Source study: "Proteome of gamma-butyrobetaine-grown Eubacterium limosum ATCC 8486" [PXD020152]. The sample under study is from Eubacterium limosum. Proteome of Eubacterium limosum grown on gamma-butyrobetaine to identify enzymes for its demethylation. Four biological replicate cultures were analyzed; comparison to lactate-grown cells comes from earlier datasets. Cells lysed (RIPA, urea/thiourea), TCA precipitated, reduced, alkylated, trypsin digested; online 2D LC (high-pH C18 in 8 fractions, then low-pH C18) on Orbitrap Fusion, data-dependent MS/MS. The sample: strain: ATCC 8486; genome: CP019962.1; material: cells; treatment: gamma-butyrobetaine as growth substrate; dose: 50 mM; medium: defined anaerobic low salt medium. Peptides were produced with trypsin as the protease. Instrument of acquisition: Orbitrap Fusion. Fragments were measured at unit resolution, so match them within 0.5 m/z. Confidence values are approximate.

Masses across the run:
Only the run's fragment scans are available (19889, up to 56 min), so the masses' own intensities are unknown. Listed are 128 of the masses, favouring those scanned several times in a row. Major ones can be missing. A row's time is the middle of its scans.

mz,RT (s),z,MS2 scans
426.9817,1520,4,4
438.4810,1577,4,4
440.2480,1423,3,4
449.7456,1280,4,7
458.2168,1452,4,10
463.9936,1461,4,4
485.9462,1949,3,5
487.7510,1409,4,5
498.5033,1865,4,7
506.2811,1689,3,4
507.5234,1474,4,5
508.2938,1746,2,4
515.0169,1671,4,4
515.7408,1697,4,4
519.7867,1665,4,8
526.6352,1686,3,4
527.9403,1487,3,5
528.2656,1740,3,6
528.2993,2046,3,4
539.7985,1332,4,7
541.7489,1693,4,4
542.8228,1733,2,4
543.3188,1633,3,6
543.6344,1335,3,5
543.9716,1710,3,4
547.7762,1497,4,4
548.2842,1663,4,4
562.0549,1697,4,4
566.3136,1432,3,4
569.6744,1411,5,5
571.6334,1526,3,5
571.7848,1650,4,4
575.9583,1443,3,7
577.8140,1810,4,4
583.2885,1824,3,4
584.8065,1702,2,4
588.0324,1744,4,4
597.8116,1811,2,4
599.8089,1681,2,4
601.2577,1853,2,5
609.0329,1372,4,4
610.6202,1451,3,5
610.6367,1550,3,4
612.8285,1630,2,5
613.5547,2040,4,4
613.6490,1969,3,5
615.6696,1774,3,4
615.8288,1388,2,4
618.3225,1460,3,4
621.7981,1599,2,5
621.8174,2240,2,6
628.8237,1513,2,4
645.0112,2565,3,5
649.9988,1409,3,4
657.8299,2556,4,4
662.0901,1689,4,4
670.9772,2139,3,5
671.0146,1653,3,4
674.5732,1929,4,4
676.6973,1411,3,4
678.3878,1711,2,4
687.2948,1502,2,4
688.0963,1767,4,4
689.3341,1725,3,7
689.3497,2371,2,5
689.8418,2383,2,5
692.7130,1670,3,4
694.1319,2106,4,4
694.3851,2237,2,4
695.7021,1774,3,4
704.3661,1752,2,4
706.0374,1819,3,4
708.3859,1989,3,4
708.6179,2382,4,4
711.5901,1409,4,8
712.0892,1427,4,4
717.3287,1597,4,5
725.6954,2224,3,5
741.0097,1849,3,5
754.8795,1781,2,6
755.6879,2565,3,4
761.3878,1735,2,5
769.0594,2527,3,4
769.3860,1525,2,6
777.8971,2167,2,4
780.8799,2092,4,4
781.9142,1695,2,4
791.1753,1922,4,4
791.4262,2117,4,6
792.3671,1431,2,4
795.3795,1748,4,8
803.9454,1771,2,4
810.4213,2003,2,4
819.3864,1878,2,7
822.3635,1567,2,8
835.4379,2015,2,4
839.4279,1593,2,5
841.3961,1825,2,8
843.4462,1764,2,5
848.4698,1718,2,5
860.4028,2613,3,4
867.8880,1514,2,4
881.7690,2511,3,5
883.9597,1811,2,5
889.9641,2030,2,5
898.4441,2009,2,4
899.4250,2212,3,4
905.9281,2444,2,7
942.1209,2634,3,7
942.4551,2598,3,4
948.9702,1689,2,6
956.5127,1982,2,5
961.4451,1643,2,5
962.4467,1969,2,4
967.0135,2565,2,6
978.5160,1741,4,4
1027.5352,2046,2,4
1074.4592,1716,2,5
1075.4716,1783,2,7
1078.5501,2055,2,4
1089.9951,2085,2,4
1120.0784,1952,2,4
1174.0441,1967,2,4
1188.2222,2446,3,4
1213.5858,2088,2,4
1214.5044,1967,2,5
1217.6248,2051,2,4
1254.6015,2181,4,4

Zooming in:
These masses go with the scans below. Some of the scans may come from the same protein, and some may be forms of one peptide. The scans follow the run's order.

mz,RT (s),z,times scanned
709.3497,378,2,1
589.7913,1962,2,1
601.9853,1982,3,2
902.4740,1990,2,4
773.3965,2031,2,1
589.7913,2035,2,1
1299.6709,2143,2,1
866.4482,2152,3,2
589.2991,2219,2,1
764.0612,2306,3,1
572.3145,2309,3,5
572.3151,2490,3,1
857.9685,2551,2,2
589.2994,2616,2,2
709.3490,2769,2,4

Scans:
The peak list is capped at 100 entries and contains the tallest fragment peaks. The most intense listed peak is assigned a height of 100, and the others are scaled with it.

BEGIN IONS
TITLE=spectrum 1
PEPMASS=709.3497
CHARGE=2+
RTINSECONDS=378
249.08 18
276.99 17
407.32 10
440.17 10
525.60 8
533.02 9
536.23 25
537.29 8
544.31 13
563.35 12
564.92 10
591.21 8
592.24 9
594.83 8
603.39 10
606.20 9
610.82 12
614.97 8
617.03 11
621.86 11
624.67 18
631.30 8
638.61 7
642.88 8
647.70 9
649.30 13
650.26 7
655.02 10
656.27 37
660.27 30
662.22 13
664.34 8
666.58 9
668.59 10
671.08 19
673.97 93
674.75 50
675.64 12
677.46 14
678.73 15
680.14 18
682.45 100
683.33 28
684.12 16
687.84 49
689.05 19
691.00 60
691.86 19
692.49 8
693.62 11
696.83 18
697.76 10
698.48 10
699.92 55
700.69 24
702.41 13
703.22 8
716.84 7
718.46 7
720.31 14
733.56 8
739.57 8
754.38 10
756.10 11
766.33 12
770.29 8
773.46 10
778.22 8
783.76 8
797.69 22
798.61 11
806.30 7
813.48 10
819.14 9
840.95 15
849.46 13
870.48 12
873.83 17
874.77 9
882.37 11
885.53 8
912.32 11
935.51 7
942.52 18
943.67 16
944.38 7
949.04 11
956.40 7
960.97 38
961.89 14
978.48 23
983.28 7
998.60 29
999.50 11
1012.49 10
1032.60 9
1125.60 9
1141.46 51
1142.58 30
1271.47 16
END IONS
Interpretation: FEYEEALELFK
Estimated probability: 99%
Source protein: Trimethylamine methyltransferase (B2M23_02255, A0AAC9QRJ9)
Peaks accounted for:
- 249.08: a2
- 276.99: b2
- 407.32: y3
- 440.17: b3
- 536.23: y4
- 537.29: y4 M+1
- 631.30: y5-H2O
- 649.30: y5
- 650.26: y5 M+1
- 680.14: b5-H2O
- 699.92: precursor-H2O++
- 720.31: y6
- 849.46: y7
- 882.37: b7
- 978.48: y8
- 983.28: a8
- 1141.46: y9
- 1142.58: y9 M+1
- 1271.47: b10

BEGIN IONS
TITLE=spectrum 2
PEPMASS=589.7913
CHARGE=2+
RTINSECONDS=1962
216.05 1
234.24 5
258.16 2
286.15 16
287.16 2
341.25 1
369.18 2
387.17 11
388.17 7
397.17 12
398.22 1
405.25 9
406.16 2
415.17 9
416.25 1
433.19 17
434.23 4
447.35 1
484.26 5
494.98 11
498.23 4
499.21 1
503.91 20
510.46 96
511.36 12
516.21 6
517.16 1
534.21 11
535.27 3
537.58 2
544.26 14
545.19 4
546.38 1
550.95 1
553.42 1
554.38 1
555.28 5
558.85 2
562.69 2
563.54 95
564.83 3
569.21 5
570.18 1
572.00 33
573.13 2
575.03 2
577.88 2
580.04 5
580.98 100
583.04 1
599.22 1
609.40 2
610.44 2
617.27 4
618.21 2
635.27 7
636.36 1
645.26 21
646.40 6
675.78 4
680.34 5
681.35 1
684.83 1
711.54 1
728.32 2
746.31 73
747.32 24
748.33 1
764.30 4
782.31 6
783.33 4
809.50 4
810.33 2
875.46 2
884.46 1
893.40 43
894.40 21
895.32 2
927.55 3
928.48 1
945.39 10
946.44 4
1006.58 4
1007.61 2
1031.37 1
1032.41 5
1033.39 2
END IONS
Interpretation: GN(deam)LFTTFYSK
Estimated probability: 98%
Source protein: Trimethylamine methyltransferase (B2M23_02255, A0AAC9QRJ9)
Peaks accounted for:
- 234.24: y2
- 258.16: a3
- 286.15: b3
- 397.17: y3
- 398.22: y3 M+1
- 405.25: a4
- 415.17: b4-H2O
- 433.19: b4
- 434.23: b4 M+1
- 503.91: y8++
- 516.21: b5-H2O
- 534.21: b5
- 535.27: b5 M+1
- 544.26: y4
- 545.19: y4 M+1
- 580.98: precursor-H2O++
- 617.27: b6-H2O
- 635.27: b6
- 636.36: b6 M+1
- 645.26: y5
- 646.40: y5 M+1
- 728.32: y6-H2O
- 746.31: y6
- 747.32: y6 M+1
- 764.30: b7-H2O
- 782.31: b7
- 893.40: y7
- 894.40: y7 M+1
- 945.39: b8
- 946.44: b8 M+1
- 1006.58: y8
- 1007.61: y8 M+1
- 1032.41: b9
- 1033.39: b9 M+1

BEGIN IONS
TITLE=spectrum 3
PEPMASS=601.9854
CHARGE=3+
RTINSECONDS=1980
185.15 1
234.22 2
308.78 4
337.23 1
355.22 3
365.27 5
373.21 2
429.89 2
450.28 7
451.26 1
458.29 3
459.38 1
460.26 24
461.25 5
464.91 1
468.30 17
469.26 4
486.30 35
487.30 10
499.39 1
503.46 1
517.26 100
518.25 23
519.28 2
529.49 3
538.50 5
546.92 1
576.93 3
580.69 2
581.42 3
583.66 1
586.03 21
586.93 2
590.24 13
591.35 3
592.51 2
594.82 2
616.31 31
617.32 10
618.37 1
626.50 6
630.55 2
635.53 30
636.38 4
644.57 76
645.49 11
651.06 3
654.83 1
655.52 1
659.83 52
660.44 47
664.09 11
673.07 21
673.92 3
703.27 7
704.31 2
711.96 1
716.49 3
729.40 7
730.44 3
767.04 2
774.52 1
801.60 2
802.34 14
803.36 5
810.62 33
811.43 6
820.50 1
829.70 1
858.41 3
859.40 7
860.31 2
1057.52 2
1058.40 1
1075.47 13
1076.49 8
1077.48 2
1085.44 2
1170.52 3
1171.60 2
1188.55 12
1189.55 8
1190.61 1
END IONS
Interpretation: ALSTIPESFEIVGPESK
Estimated probability: 99%
Source protein: Trimethylamine methyltransferase (B2M23_02255, A0AAC9QRJ9)
Peaks accounted for:
- 308.78: y6++
- 355.22: b4-H2O
- 365.27: y7++
- 458.29: a5
- 460.26: y4
- 461.25: y4 M+1
- 468.30: b5-H2O
- 469.26: b5-H2O M+1
- 486.30: b5
- 487.30: b5 M+1
- 517.26: y5
- 518.25: y5 M+1
- 586.03: b11-H2O++
- 616.31: y6
- 617.32: y6 M+1
- 635.53: b12-H2O++
- 644.57: b12++
- 659.83: y12++
- 664.09: b13-H2O++
- 673.07: b13++
- 716.49: y13++
- 729.40: y7
- 730.44: y7 M+1
- 767.04: y14++
- 810.62: y15++
- 858.41: y8
- 1075.47: b10
- 1076.49: b10 M+1
- 1188.55: b11
- 1189.55: b11 M+1

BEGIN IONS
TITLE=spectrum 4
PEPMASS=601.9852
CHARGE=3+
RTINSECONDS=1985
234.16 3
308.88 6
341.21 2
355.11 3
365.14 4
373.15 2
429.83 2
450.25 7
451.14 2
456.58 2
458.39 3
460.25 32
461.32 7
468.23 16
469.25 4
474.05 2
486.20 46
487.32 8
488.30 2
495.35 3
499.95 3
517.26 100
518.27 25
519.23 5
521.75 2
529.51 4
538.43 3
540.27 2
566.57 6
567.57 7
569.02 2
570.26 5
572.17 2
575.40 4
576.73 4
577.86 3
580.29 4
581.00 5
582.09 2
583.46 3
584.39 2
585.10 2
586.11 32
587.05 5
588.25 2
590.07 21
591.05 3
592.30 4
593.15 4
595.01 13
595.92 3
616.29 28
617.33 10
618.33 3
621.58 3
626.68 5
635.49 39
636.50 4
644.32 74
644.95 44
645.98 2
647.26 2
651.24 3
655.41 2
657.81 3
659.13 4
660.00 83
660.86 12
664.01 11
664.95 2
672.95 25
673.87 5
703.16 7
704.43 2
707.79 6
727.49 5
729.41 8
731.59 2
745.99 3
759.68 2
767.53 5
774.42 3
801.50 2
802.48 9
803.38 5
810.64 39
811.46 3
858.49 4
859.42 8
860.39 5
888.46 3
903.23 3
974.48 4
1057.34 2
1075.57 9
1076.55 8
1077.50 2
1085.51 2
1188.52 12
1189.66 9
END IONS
Same precursor as scan 3 and at about the same time. Shared peaks include scan 3's b13++, y4, y5, y6, y7, y8, y12++ and y15++.
Interpretation: ALSTIPESFEIVGPESK
Estimated probability: 99%
Source protein: Trimethylamine methyltransferase (B2M23_02255, A0AAC9QRJ9)
Peaks accounted for:
- 234.16: y2
- 429.83: y8++
- 460.25: y4
- 461.32: y4 M+1
- 468.23: b5-H2O
- 469.25: b5-H2O M+1
- 486.20: b5
- 487.32: b5 M+1
- 517.26: y5
- 518.27: y5 M+1
- 583.46: b6
- 586.11: b11-H2O++
- 595.01: b11++
- 616.29: y6
- 617.33: y6 M+1
- 635.49: b12-H2O++
- 644.32: b12++
- 660.00: y12++
- 664.01: b13-H2O++
- 672.95: b13++
- 729.41: y7
- 810.64: y15++
- 858.49: y8
- 1075.57: b10
- 1188.52: b11
- 1189.66: b11 M+1

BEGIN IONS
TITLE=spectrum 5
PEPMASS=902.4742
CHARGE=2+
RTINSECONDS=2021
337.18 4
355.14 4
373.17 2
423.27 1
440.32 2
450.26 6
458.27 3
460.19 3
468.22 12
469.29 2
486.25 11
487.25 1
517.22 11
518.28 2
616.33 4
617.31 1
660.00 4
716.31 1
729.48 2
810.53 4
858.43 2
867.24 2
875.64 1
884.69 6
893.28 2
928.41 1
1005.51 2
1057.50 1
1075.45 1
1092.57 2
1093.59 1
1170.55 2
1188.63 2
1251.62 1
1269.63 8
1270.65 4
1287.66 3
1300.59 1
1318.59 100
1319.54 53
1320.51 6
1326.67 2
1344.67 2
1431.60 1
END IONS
Same neutral mass as scan 4, in a different charge state. Recurring here: that scan's b5, y4, y5, y6, y8, y12++ and y15++.
Interpretation: ALSTIPESFEIVGPESK
Estimated probability: 99%
Source protein: Trimethylamine methyltransferase (B2M23_02255, A0AAC9QRJ9)
Peaks accounted for:
- 355.14: b4-H2O
- 373.17: b4
- 458.27: a5
- 460.19: y4
- 468.22: b5-H2O
- 469.29: b5-H2O M+1
- 486.25: b5
- 487.25: b5 M+1
- 517.22: y5
- 518.28: y5 M+1
- 616.33: y6
- 617.31: y6 M+1
- 660.00: y12++
- 810.53: y15++
- 858.43: y8
- 928.41: b9-H2O
- 1057.50: b10-H2O
- 1170.55: b11-H2O
- 1269.63: b12-H2O
- 1287.66: b12
- 1318.59: y12
- 1319.54: y12 M+1
- 1326.67: b13-H2O
- 1344.67: b13

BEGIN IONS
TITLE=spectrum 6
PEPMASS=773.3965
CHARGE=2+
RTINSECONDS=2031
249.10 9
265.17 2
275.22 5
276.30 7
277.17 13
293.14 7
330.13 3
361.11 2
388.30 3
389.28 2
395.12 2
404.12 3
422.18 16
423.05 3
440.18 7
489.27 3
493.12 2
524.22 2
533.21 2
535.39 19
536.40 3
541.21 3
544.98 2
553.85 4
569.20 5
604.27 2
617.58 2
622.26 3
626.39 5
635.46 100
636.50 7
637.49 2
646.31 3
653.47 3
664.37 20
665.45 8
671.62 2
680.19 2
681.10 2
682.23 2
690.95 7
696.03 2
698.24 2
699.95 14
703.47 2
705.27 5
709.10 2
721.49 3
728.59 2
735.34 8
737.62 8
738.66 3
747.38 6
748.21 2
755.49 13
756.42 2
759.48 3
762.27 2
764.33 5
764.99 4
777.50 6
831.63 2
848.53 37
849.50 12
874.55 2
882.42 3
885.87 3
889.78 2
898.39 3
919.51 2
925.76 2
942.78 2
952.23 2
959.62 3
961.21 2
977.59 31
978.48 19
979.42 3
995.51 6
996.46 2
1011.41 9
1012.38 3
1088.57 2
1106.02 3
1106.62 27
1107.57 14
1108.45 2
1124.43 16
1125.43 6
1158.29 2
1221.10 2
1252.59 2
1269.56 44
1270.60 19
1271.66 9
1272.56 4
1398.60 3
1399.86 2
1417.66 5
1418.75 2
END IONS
Relative to scan 1, the neutral mass is about 128.09 Da heavier. The peaks in common include that scan's b2, b3 and b7. Moved by the same mass: scan 1's y3 to 535.39 (y4 here), y4 to 664.37 (y5 here), y5 to 777.50 (y6 here), y6 to 848.53 (y7 here), y7 to 977.59 (y8 here).
Interpretation: FEYEEALELFKK
Estimated probability: 99%
Source protein: Trimethylamine methyltransferase (B2M23_02255, A0AAC9QRJ9)
Peaks accounted for:
- 249.10: a2
- 275.22: y2
- 277.17: b2
- 422.18: b3-H2O or y3
- 440.18: b3
- 489.27: y8++
- 535.39: y4
- 536.40: y4 M+1
- 541.21: a4
- 553.85: y9++
- 569.20: b4
- 635.46: y10++
- 646.31: y5-H2O
- 664.37: y5
- 665.45: y5 M+1
- 698.24: b5
- 699.95: y11++
- 759.48: y6-H2O
- 777.50: y6
- 848.53: y7
- 849.50: y7 M+1
- 882.42: b7
- 959.62: y8-H2O
- 977.59: y8
- 978.48: y8 M+1
- 1011.41: b8
- 1012.38: b8 M+1
- 1088.57: y9-H2O
- 1106.62: y9
- 1107.57: y9 M+1
- 1124.43: b9
- 1125.43: b9 M+1
- 1252.59: y10-NH3
- 1269.56: y10
- 1270.60: y10 M+1

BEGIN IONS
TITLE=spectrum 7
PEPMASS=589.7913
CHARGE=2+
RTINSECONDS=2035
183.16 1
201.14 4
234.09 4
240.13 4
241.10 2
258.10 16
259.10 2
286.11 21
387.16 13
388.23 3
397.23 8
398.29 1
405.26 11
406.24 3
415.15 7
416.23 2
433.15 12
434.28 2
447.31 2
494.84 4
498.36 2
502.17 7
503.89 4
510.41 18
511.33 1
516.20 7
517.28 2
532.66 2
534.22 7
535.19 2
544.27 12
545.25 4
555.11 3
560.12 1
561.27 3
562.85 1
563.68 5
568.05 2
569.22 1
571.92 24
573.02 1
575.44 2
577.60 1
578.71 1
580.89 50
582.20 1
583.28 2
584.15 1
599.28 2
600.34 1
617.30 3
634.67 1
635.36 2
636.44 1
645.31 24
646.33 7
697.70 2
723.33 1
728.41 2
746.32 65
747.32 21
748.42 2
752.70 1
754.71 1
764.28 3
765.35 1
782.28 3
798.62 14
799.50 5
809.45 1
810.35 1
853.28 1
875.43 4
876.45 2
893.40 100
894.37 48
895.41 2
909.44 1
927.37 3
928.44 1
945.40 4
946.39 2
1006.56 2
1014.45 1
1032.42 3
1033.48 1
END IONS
The same precursor as scan 2. The peaks in common include that scan's b9, y2, y3, y4, y5, y6, y7 and y8++.
Interpretation: GN(deam)LFTTFYSK
Estimated probability: 99%
Source protein: Trimethylamine methyltransferase (B2M23_02255, A0AAC9QRJ9)
Peaks accounted for:
- 234.09: y2
- 258.10: a3
- 286.11: b3
- 397.23: y3
- 398.29: y3 M+1
- 405.26: a4
- 415.15: b4-H2O
- 433.15: b4
- 434.28: b4 M+1
- 447.31: y7++
- 503.89: y8++
- 516.20: b5-H2O
- 534.22: b5
- 535.19: b5 M+1
- 544.27: y4
- 545.25: y4 M+1
- 561.27: y9++
- 580.89: precursor-H2O++
- 617.30: b6-H2O
- 635.36: b6
- 636.44: b6 M+1
- 645.31: y5
- 646.33: y5 M+1
- 746.32: y6
- 747.32: y6 M+1
- 764.28: b7-H2O
- 782.28: b7
- 875.43: y7-H2O
- 893.40: y7
- 894.37: y7 M+1
- 927.37: b8-H2O
- 945.40: b8
- 946.39: b8 M+1
- 1032.42: b9
- 1033.48: b9 M+1

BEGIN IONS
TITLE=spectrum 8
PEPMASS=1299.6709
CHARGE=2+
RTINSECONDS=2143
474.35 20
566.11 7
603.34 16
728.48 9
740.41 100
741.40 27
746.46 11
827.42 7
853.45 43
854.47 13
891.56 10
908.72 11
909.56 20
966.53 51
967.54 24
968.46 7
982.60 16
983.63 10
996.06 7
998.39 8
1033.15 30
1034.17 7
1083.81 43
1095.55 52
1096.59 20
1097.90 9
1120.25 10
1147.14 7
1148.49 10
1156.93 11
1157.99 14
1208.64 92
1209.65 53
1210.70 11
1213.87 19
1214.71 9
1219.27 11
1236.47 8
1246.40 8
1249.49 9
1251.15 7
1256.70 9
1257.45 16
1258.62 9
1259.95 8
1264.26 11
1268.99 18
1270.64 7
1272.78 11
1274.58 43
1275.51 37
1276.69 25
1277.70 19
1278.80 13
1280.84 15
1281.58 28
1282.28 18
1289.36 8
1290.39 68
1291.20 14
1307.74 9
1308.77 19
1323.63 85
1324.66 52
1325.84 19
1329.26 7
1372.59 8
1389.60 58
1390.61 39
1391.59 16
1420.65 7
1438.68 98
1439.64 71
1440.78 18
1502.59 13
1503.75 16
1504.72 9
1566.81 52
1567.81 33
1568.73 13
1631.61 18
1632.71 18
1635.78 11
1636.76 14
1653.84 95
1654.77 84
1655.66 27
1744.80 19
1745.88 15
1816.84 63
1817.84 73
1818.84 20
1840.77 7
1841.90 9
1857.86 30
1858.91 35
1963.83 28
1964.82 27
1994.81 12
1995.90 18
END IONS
Interpretation: GNLFTTFYSKDDIELIHESVLR selected as M+1
Estimated probability: 95%
Source protein: Trimethylamine methyltransferase (B2M23_02255, A0AAC9QRJ9)
Peaks accounted for:
- 474.35: y4
- 603.34: y5
- 740.41: y6
- 741.40: y6 M+1
- 827.42: y14++
- 853.45: y7
- 854.47: y7 M+1
- 966.53: y8
- 967.54: y8 M+1
- 982.60: y16++
- 1033.15: y17++
- 1083.81: y18++
- 1095.55: y9
- 1096.59: y9 M+1
- 1208.64: y10
- 1209.65: y10 M+1
- 1213.87: y20++
- 1257.45: b11-NH3
- 1258.62: b11-NH3 M+1
- 1270.64: y21++
- 1274.58: b11
- 1275.51: b11 M+1
- 1290.39: precursor-H2O++
- 1323.63: y11
- 1324.66: y11 M+1
- 1372.59: b12-NH3
- 1389.60: b12
- 1390.61: b12 M+1
- 1420.65: y12-H2O
- 1438.68: y12
- 1439.64: y12 M+1
- 1502.59: b13
- 1566.81: y13
- 1567.81: y13 M+1
- 1631.61: b14
- 1632.71: b14 M+1
- 1653.84: y14
- 1654.77: y14 M+1
- 1744.80: b15
- 1745.88: b15 M+1
- 1816.84: y15
- 1817.84: y15 M+1
- 1840.77: b16-NH3
- 1857.86: b16
- 1858.91: b16 M+1
- 1963.83: y16
- 1964.82: y16 M+1
- 1994.81: b17

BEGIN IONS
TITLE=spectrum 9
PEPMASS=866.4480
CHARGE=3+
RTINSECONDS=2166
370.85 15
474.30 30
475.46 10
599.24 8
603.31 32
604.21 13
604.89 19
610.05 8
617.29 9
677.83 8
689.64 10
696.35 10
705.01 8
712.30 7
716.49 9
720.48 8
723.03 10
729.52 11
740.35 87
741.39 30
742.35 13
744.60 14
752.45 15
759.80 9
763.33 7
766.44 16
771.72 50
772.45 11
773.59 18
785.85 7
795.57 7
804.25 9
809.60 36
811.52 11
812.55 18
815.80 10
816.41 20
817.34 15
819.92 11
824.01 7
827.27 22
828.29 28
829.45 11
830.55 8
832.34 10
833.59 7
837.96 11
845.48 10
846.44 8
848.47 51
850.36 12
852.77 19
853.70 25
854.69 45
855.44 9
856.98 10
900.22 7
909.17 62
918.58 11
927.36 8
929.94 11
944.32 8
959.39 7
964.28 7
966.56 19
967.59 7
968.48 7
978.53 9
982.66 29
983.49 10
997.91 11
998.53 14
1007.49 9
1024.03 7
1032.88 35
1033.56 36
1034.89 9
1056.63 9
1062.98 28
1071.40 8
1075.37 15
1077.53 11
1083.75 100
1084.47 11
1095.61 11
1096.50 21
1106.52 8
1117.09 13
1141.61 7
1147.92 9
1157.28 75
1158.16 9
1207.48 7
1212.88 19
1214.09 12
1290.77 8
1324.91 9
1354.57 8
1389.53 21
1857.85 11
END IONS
Interpretation: GNLFTTFYSKDDIELIHESVLR
Estimated probability: 99%
Source protein: Trimethylamine methyltransferase (B2M23_02255, A0AAC9QRJ9)
Peaks accounted for:
- 370.85: y6++
- 474.30: y4
- 475.46: y4 M+1
- 603.31: y5
- 604.21: y5 M+1
- 604.89: y10++
- 617.29: b6-NH3
- 723.03: y18+++
- 740.35: y6
- 741.39: y6 M+1
- 763.33: b7-H2O
- 771.72: y19+++
- 809.60: y20+++
- 816.41: b14++
- 909.17: y15++
- 927.36: b8-NH3
- 929.94: b16++
- 944.32: b8
- 966.56: y8
- 967.59: y8 M+1
- 982.66: y16++
- 997.91: b17++
- 1024.03: y17-H2O++
- 1032.88: y17++
- 1062.98: b18++
- 1083.75: y18++
- 1095.61: y9
- 1106.52: b19++
- 1141.61: b10-H2O
- 1157.28: y19++
- 1389.53: b12
- 1857.85: b16

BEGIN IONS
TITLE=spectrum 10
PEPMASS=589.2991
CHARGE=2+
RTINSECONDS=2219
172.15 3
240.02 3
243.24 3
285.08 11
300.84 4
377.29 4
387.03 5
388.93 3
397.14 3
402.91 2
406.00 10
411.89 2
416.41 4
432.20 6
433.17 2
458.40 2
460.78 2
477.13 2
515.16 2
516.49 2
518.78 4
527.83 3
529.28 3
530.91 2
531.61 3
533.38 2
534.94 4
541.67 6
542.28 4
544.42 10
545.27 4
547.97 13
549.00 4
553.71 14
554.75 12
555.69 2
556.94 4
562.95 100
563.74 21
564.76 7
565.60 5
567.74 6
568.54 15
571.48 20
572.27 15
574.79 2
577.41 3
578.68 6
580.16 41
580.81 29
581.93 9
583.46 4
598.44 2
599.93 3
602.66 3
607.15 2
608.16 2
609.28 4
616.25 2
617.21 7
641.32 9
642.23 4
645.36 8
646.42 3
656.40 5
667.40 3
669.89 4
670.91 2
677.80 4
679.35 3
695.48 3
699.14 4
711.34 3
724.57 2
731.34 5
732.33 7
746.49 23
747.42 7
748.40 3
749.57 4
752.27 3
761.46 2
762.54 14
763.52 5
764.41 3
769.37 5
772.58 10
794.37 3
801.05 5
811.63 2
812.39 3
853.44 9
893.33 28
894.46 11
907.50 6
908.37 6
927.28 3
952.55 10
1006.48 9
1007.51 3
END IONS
Compared with scan 2, this peptide measures about 0.98 Da lighter. Recurring here: scan 2's y3, y4, y5, y6, y7 and y8.
Interpretation: GNLFTTFYSK
Estimated probability: 99%
Source protein: Trimethylamine methyltransferase (B2M23_02255, A0AAC9QRJ9)
Peaks accounted for:
- 172.15: b2
- 285.08: b3
- 397.14: y3
- 432.20: b4
- 433.17: b4 M+1
- 515.16: b5-H2O
- 533.38: b5
- 544.42: y4
- 545.27: y4 M+1
- 580.16: precursor-H2O++
- 616.25: b6-H2O
- 645.36: y5
- 646.42: y5 M+1
- 746.49: y6
- 747.42: y6 M+1
- 893.33: y7
- 894.46: y7 M+1
- 1006.48: y8
- 1007.51: y8 M+1

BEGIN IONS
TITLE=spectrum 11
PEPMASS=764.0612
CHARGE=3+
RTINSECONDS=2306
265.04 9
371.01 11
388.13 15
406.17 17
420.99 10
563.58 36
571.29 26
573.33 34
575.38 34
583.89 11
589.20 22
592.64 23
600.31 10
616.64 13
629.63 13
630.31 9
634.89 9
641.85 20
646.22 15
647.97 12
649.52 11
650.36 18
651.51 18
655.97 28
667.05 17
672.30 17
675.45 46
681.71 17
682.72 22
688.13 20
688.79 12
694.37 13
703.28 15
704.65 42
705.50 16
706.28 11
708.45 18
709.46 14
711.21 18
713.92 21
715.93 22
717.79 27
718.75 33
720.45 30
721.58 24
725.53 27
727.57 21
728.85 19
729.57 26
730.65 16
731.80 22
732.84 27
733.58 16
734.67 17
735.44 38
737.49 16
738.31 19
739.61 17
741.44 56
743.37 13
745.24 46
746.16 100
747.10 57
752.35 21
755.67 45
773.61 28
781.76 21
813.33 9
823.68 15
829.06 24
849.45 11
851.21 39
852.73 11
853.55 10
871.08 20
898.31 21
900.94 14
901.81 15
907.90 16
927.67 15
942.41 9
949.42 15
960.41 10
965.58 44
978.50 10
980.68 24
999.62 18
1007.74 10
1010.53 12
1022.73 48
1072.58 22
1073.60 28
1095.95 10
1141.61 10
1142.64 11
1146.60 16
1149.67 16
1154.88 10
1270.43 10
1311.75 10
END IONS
Compared with scan 1, the neutral mass is about 872.48 Da heavier. The peaks in common include that scan's y5, y6, y7, y8 and y9. Shifted by that mass: scan 1's b2 to 1149.67 (b10 here).
Interpretation: VFNEVGVKFEYEEALELFK
Estimated probability: 99%
Source protein: Trimethylamine methyltransferase (B2M23_02255, A0AAC9QRJ9)
Peaks accounted for:
- 571.29: y9++ or b5-H2O
- 575.38: b10++
- 589.20: b5
- 646.22: b6
- 649.52: y5
- 720.45: y6
- 745.24: b7
- 773.61: y12++
- 849.45: y7
- 851.21: y14++
- 900.94: y15++
- 942.41: b16++
- 965.58: y16++
- 978.50: y8
- 1022.73: y17++
- 1072.58: b18++
- 1141.61: y9
- 1149.67: b10

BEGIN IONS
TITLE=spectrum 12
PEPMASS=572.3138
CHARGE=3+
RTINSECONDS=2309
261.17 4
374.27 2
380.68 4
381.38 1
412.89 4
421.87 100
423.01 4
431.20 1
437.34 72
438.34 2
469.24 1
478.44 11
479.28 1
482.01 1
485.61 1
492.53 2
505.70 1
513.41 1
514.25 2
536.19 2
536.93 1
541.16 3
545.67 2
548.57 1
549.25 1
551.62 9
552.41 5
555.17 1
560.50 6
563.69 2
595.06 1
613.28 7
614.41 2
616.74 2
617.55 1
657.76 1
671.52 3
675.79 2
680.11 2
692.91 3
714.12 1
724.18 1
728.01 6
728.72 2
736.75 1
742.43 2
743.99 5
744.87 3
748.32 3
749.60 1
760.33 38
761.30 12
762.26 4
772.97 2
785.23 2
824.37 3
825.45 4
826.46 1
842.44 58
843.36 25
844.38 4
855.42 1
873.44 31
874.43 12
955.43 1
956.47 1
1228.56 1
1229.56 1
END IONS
Interpretation: VEGDLVFIPEELLNK
Estimated probability: 99%
Source protein: Trimethylamine methyltransferase (B2M23_02255, A0AAC9QRJ9)
Peaks accounted for:
- 261.17: y2
- 374.27: y3
- 380.68: b7++
- 412.89: y7-H2O++
- 421.87: y7++
- 437.34: b8++
- 478.44: y8++
- 551.62: y9++
- 613.28: b6
- 614.41: b6 M+1
- 671.52: b12++
- 728.01: b13++
- 743.99: y13++
- 760.33: b7
- 761.30: b7 M+1
- 824.37: y7-H2O
- 825.45: y7-NH3
- 826.46: y7-NH3 M+1
- 842.44: y7
- 843.36: y7 M+1
- 873.44: b8
- 874.43: b8 M+1

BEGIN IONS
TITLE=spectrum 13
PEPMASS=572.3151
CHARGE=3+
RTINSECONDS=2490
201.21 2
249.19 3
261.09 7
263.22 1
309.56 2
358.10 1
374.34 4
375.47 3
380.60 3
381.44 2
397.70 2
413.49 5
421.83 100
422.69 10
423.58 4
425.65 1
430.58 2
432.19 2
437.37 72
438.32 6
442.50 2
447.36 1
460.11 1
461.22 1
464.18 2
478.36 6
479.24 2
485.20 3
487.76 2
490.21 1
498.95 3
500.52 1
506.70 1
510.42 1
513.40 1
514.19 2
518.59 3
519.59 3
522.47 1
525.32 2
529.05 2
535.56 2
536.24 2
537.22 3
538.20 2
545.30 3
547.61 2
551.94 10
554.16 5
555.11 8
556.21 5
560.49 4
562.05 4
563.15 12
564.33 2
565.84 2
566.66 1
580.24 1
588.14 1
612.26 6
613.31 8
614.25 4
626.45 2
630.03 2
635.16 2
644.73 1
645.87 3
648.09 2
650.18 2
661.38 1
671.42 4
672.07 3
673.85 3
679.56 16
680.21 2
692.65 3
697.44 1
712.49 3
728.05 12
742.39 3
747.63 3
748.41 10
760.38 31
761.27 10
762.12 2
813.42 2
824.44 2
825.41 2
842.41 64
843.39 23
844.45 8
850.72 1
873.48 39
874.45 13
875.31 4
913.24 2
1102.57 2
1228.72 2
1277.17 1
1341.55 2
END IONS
The same precursor as scan 12, but 3 min later. Shared peaks include that scan's b12++, b13++, y2, y3, y7, y7++, y8++ and y9++.
Interpretation: VEGDLVFIPEELLNK
Estimated probability: 99%
Source protein: Trimethylamine methyltransferase (B2M23_02255, A0AAC9QRJ9)
Peaks accounted for:
- 261.09: y2
- 374.34: y3
- 380.60: b7++
- 421.83: y7++
- 437.37: b8++
- 478.36: y8++
- 551.94: y9++
- 613.31: b6
- 614.25: b6 M+1
- 671.42: b12++
- 728.05: b13++
- 742.39: b7-H2O
- 760.38: b7
- 761.27: b7 M+1
- 842.41: y7
- 843.39: y7 M+1
- 873.48: b8
- 874.45: b8 M+1

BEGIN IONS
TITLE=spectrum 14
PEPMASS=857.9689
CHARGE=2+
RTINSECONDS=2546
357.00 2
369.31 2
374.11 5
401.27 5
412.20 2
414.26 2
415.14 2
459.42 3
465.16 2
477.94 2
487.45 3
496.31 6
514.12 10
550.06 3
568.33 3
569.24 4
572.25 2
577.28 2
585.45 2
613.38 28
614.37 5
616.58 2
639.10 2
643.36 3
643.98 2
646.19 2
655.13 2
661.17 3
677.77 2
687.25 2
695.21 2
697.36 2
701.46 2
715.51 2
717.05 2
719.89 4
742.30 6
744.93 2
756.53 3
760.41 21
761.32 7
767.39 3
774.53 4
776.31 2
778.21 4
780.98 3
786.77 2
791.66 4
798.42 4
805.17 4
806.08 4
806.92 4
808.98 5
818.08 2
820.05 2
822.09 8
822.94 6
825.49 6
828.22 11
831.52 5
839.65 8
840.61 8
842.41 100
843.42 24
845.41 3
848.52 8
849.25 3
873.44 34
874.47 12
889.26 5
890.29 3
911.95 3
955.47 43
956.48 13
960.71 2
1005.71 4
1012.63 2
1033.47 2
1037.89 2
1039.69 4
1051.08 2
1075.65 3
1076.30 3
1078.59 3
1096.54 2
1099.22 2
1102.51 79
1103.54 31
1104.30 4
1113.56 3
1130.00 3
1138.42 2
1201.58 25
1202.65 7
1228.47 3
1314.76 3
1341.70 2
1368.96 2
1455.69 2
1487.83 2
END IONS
Same neutral mass as scan 13, at another charge. Recurring here: scan 13's b6, b7, b8, y3 and y7.
Interpretation: VEGDLVFIPEELLNK
Estimated probability: 99%
Source protein: Trimethylamine methyltransferase (B2M23_02255, A0AAC9QRJ9)
Peaks accounted for:
- 374.11: y3
- 514.12: b5
- 613.38: b6
- 614.37: b6 M+1
- 742.30: b7-H2O
- 760.41: b7
- 761.32: b7 M+1
- 842.41: y7
- 843.42: y7 M+1
- 845.41: a8
- 873.44: b8
- 874.47: b8 M+1
- 955.47: y8
- 956.48: y8 M+1
- 1102.51: y9
- 1103.54: y9 M+1
- 1201.58: y10
- 1202.65: y10 M+1
- 1228.47: b11
- 1314.76: y11
- 1341.70: b12

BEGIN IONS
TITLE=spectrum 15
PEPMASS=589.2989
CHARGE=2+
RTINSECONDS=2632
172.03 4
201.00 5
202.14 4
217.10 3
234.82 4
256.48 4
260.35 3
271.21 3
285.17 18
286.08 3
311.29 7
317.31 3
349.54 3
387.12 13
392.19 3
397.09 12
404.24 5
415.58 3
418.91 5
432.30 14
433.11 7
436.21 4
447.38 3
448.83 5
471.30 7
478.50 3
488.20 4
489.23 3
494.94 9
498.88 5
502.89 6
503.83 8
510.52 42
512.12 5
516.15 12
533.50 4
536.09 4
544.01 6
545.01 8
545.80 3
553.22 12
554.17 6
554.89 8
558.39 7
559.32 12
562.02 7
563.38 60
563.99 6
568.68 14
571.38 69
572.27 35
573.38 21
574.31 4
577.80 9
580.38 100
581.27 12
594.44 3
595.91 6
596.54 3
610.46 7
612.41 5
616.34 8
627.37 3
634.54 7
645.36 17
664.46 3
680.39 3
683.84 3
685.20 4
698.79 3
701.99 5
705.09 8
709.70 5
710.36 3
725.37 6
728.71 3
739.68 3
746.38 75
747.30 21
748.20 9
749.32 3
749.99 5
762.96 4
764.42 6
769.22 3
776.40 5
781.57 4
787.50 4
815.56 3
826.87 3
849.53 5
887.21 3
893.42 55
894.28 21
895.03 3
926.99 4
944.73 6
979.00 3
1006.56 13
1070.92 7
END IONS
Same precursor as scan 10, but 7 min later. The peaks in common include scan 10's b2, b3, b4, y3, y5, y6, y7 and y8.
Interpretation: GNLFTTFYSK
Estimated probability: 99%
Source protein: Trimethylamine methyltransferase (B2M23_02255, A0AAC9QRJ9)
Peaks accounted for:
- 172.03: b2
- 217.10: y2-NH3
- 285.17: b3
- 397.09: y3
- 404.24: a4
- 432.30: b4
- 494.94: y8-H2O++
- 503.83: y8++
- 580.38: precursor-H2O++
- 616.34: b6-H2O
- 627.37: y5-H2O
- 645.36: y5
- 746.38: y6
- 747.30: y6 M+1
- 764.42: b7-NH3
- 893.42: y7
- 894.28: y7 M+1
- 1006.56: y8

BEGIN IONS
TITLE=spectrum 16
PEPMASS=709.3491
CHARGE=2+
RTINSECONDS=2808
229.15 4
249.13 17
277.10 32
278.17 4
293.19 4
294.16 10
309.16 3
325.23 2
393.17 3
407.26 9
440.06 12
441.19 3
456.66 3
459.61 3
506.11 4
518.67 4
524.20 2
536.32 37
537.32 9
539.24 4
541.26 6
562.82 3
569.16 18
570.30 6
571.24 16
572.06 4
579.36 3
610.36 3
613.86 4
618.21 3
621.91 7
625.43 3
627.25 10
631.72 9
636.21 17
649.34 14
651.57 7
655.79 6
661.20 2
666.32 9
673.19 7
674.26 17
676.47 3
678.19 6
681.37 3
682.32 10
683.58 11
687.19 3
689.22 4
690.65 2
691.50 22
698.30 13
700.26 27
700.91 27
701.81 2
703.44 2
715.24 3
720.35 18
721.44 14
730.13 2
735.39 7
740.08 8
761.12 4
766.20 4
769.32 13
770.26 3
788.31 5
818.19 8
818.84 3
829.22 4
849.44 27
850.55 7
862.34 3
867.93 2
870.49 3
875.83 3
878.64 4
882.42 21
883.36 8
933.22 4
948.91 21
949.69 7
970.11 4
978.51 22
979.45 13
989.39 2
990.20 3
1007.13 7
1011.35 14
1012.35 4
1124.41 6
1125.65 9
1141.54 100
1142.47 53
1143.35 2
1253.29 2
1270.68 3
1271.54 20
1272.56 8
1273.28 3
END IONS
Same precursor as scan 1, but 41 min later. The peaks in common include scan 1's b10, y3, y4, y5, y6, y7, y8 and y9.
Interpretation: FEYEEALELFK
Estimated probability: 99%
Source protein: Trimethylamine methyltransferase (B2M23_02255, A0AAC9QRJ9)
Peaks accounted for:
- 249.13: a2
- 277.10: b2
- 294.16: y2
- 407.26: y3
- 440.06: b3
- 441.19: b3 M+1
- 536.32: y4
- 537.32: y4 M+1
- 541.26: a4
- 569.16: b4
- 570.30: b4 M+1
- 571.24: y9++
- 649.34: y5
- 698.30: b5
- 700.26: precursor-H2O++
- 703.44: y6-NH3
- 720.35: y6
- 769.32: b6
- 770.26: b6 M+1
- 849.44: y7
- 850.55: y7 M+1
- 882.42: b7
- 883.36: b7 M+1
- 978.51: y8
- 979.45: y8 M+1
- 1011.35: b8
- 1012.35: b8 M+1
- 1124.41: b9
- 1141.54: y9
- 1142.47: y9 M+1
- 1270.68: y10
- 1271.54: b10
- 1272.56: b10 M+1

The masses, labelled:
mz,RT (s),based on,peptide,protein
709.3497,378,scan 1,FEYEEALELFK,Trimethylamine methyltransferase (A0AAC9QRJ9)
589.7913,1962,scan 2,GN(deam)LFTTFYSK,Trimethylamine methyltransferase (A0AAC9QRJ9)
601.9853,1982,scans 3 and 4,ALSTIPESFEIVGPESK,Trimethylamine methyltransferase (A0AAC9QRJ9)
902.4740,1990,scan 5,ALSTIPESFEIVGPESK,Trimethylamine methyltransferase (A0AAC9QRJ9)
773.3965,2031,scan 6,FEYEEALELFKK,Trimethylamine methyltransferase (A0AAC9QRJ9)
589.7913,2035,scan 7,GN(deam)LFTTFYSK,Trimethylamine methyltransferase (A0AAC9QRJ9)
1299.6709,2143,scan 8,GNLFTTFYSKDDIELIHESVLR selected as M+1,Trimethylamine methyltransferase (A0AAC9QRJ9)
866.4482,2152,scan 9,GNLFTTFYSKDDIELIHESVLR,Trimethylamine methyltransferase (A0AAC9QRJ9)
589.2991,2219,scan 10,GNLFTTFYSK,Trimethylamine methyltransferase (A0AAC9QRJ9)
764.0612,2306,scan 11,VFNEVGVKFEYEEALELFK,Trimethylamine methyltransferase (A0AAC9QRJ9)
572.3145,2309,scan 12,VEGDLVFIPEELLNK,Trimethylamine methyltransferase (A0AAC9QRJ9)
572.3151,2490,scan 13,VEGDLVFIPEELLNK,Trimethylamine methyltransferase (A0AAC9QRJ9)
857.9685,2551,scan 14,VEGDLVFIPEELLNK,Trimethylamine methyltransferase (A0AAC9QRJ9)
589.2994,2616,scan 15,GNLFTTFYSK,Trimethylamine methyltransferase (A0AAC9QRJ9)
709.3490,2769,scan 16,FEYEEALELFK,Trimethylamine methyltransferase (A0AAC9QRJ9)

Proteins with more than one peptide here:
- Scans 1, 2, 3, 4, 5, 6, 7, 8, 9, 10, 11, 12, 13, 14, 15 and 16: 7 peptides of Trimethylamine methyltransferase (B2M23_02255, A0AAC9QRJ9). These scans cover residues 4-45 and 50-81 of its 484 residues.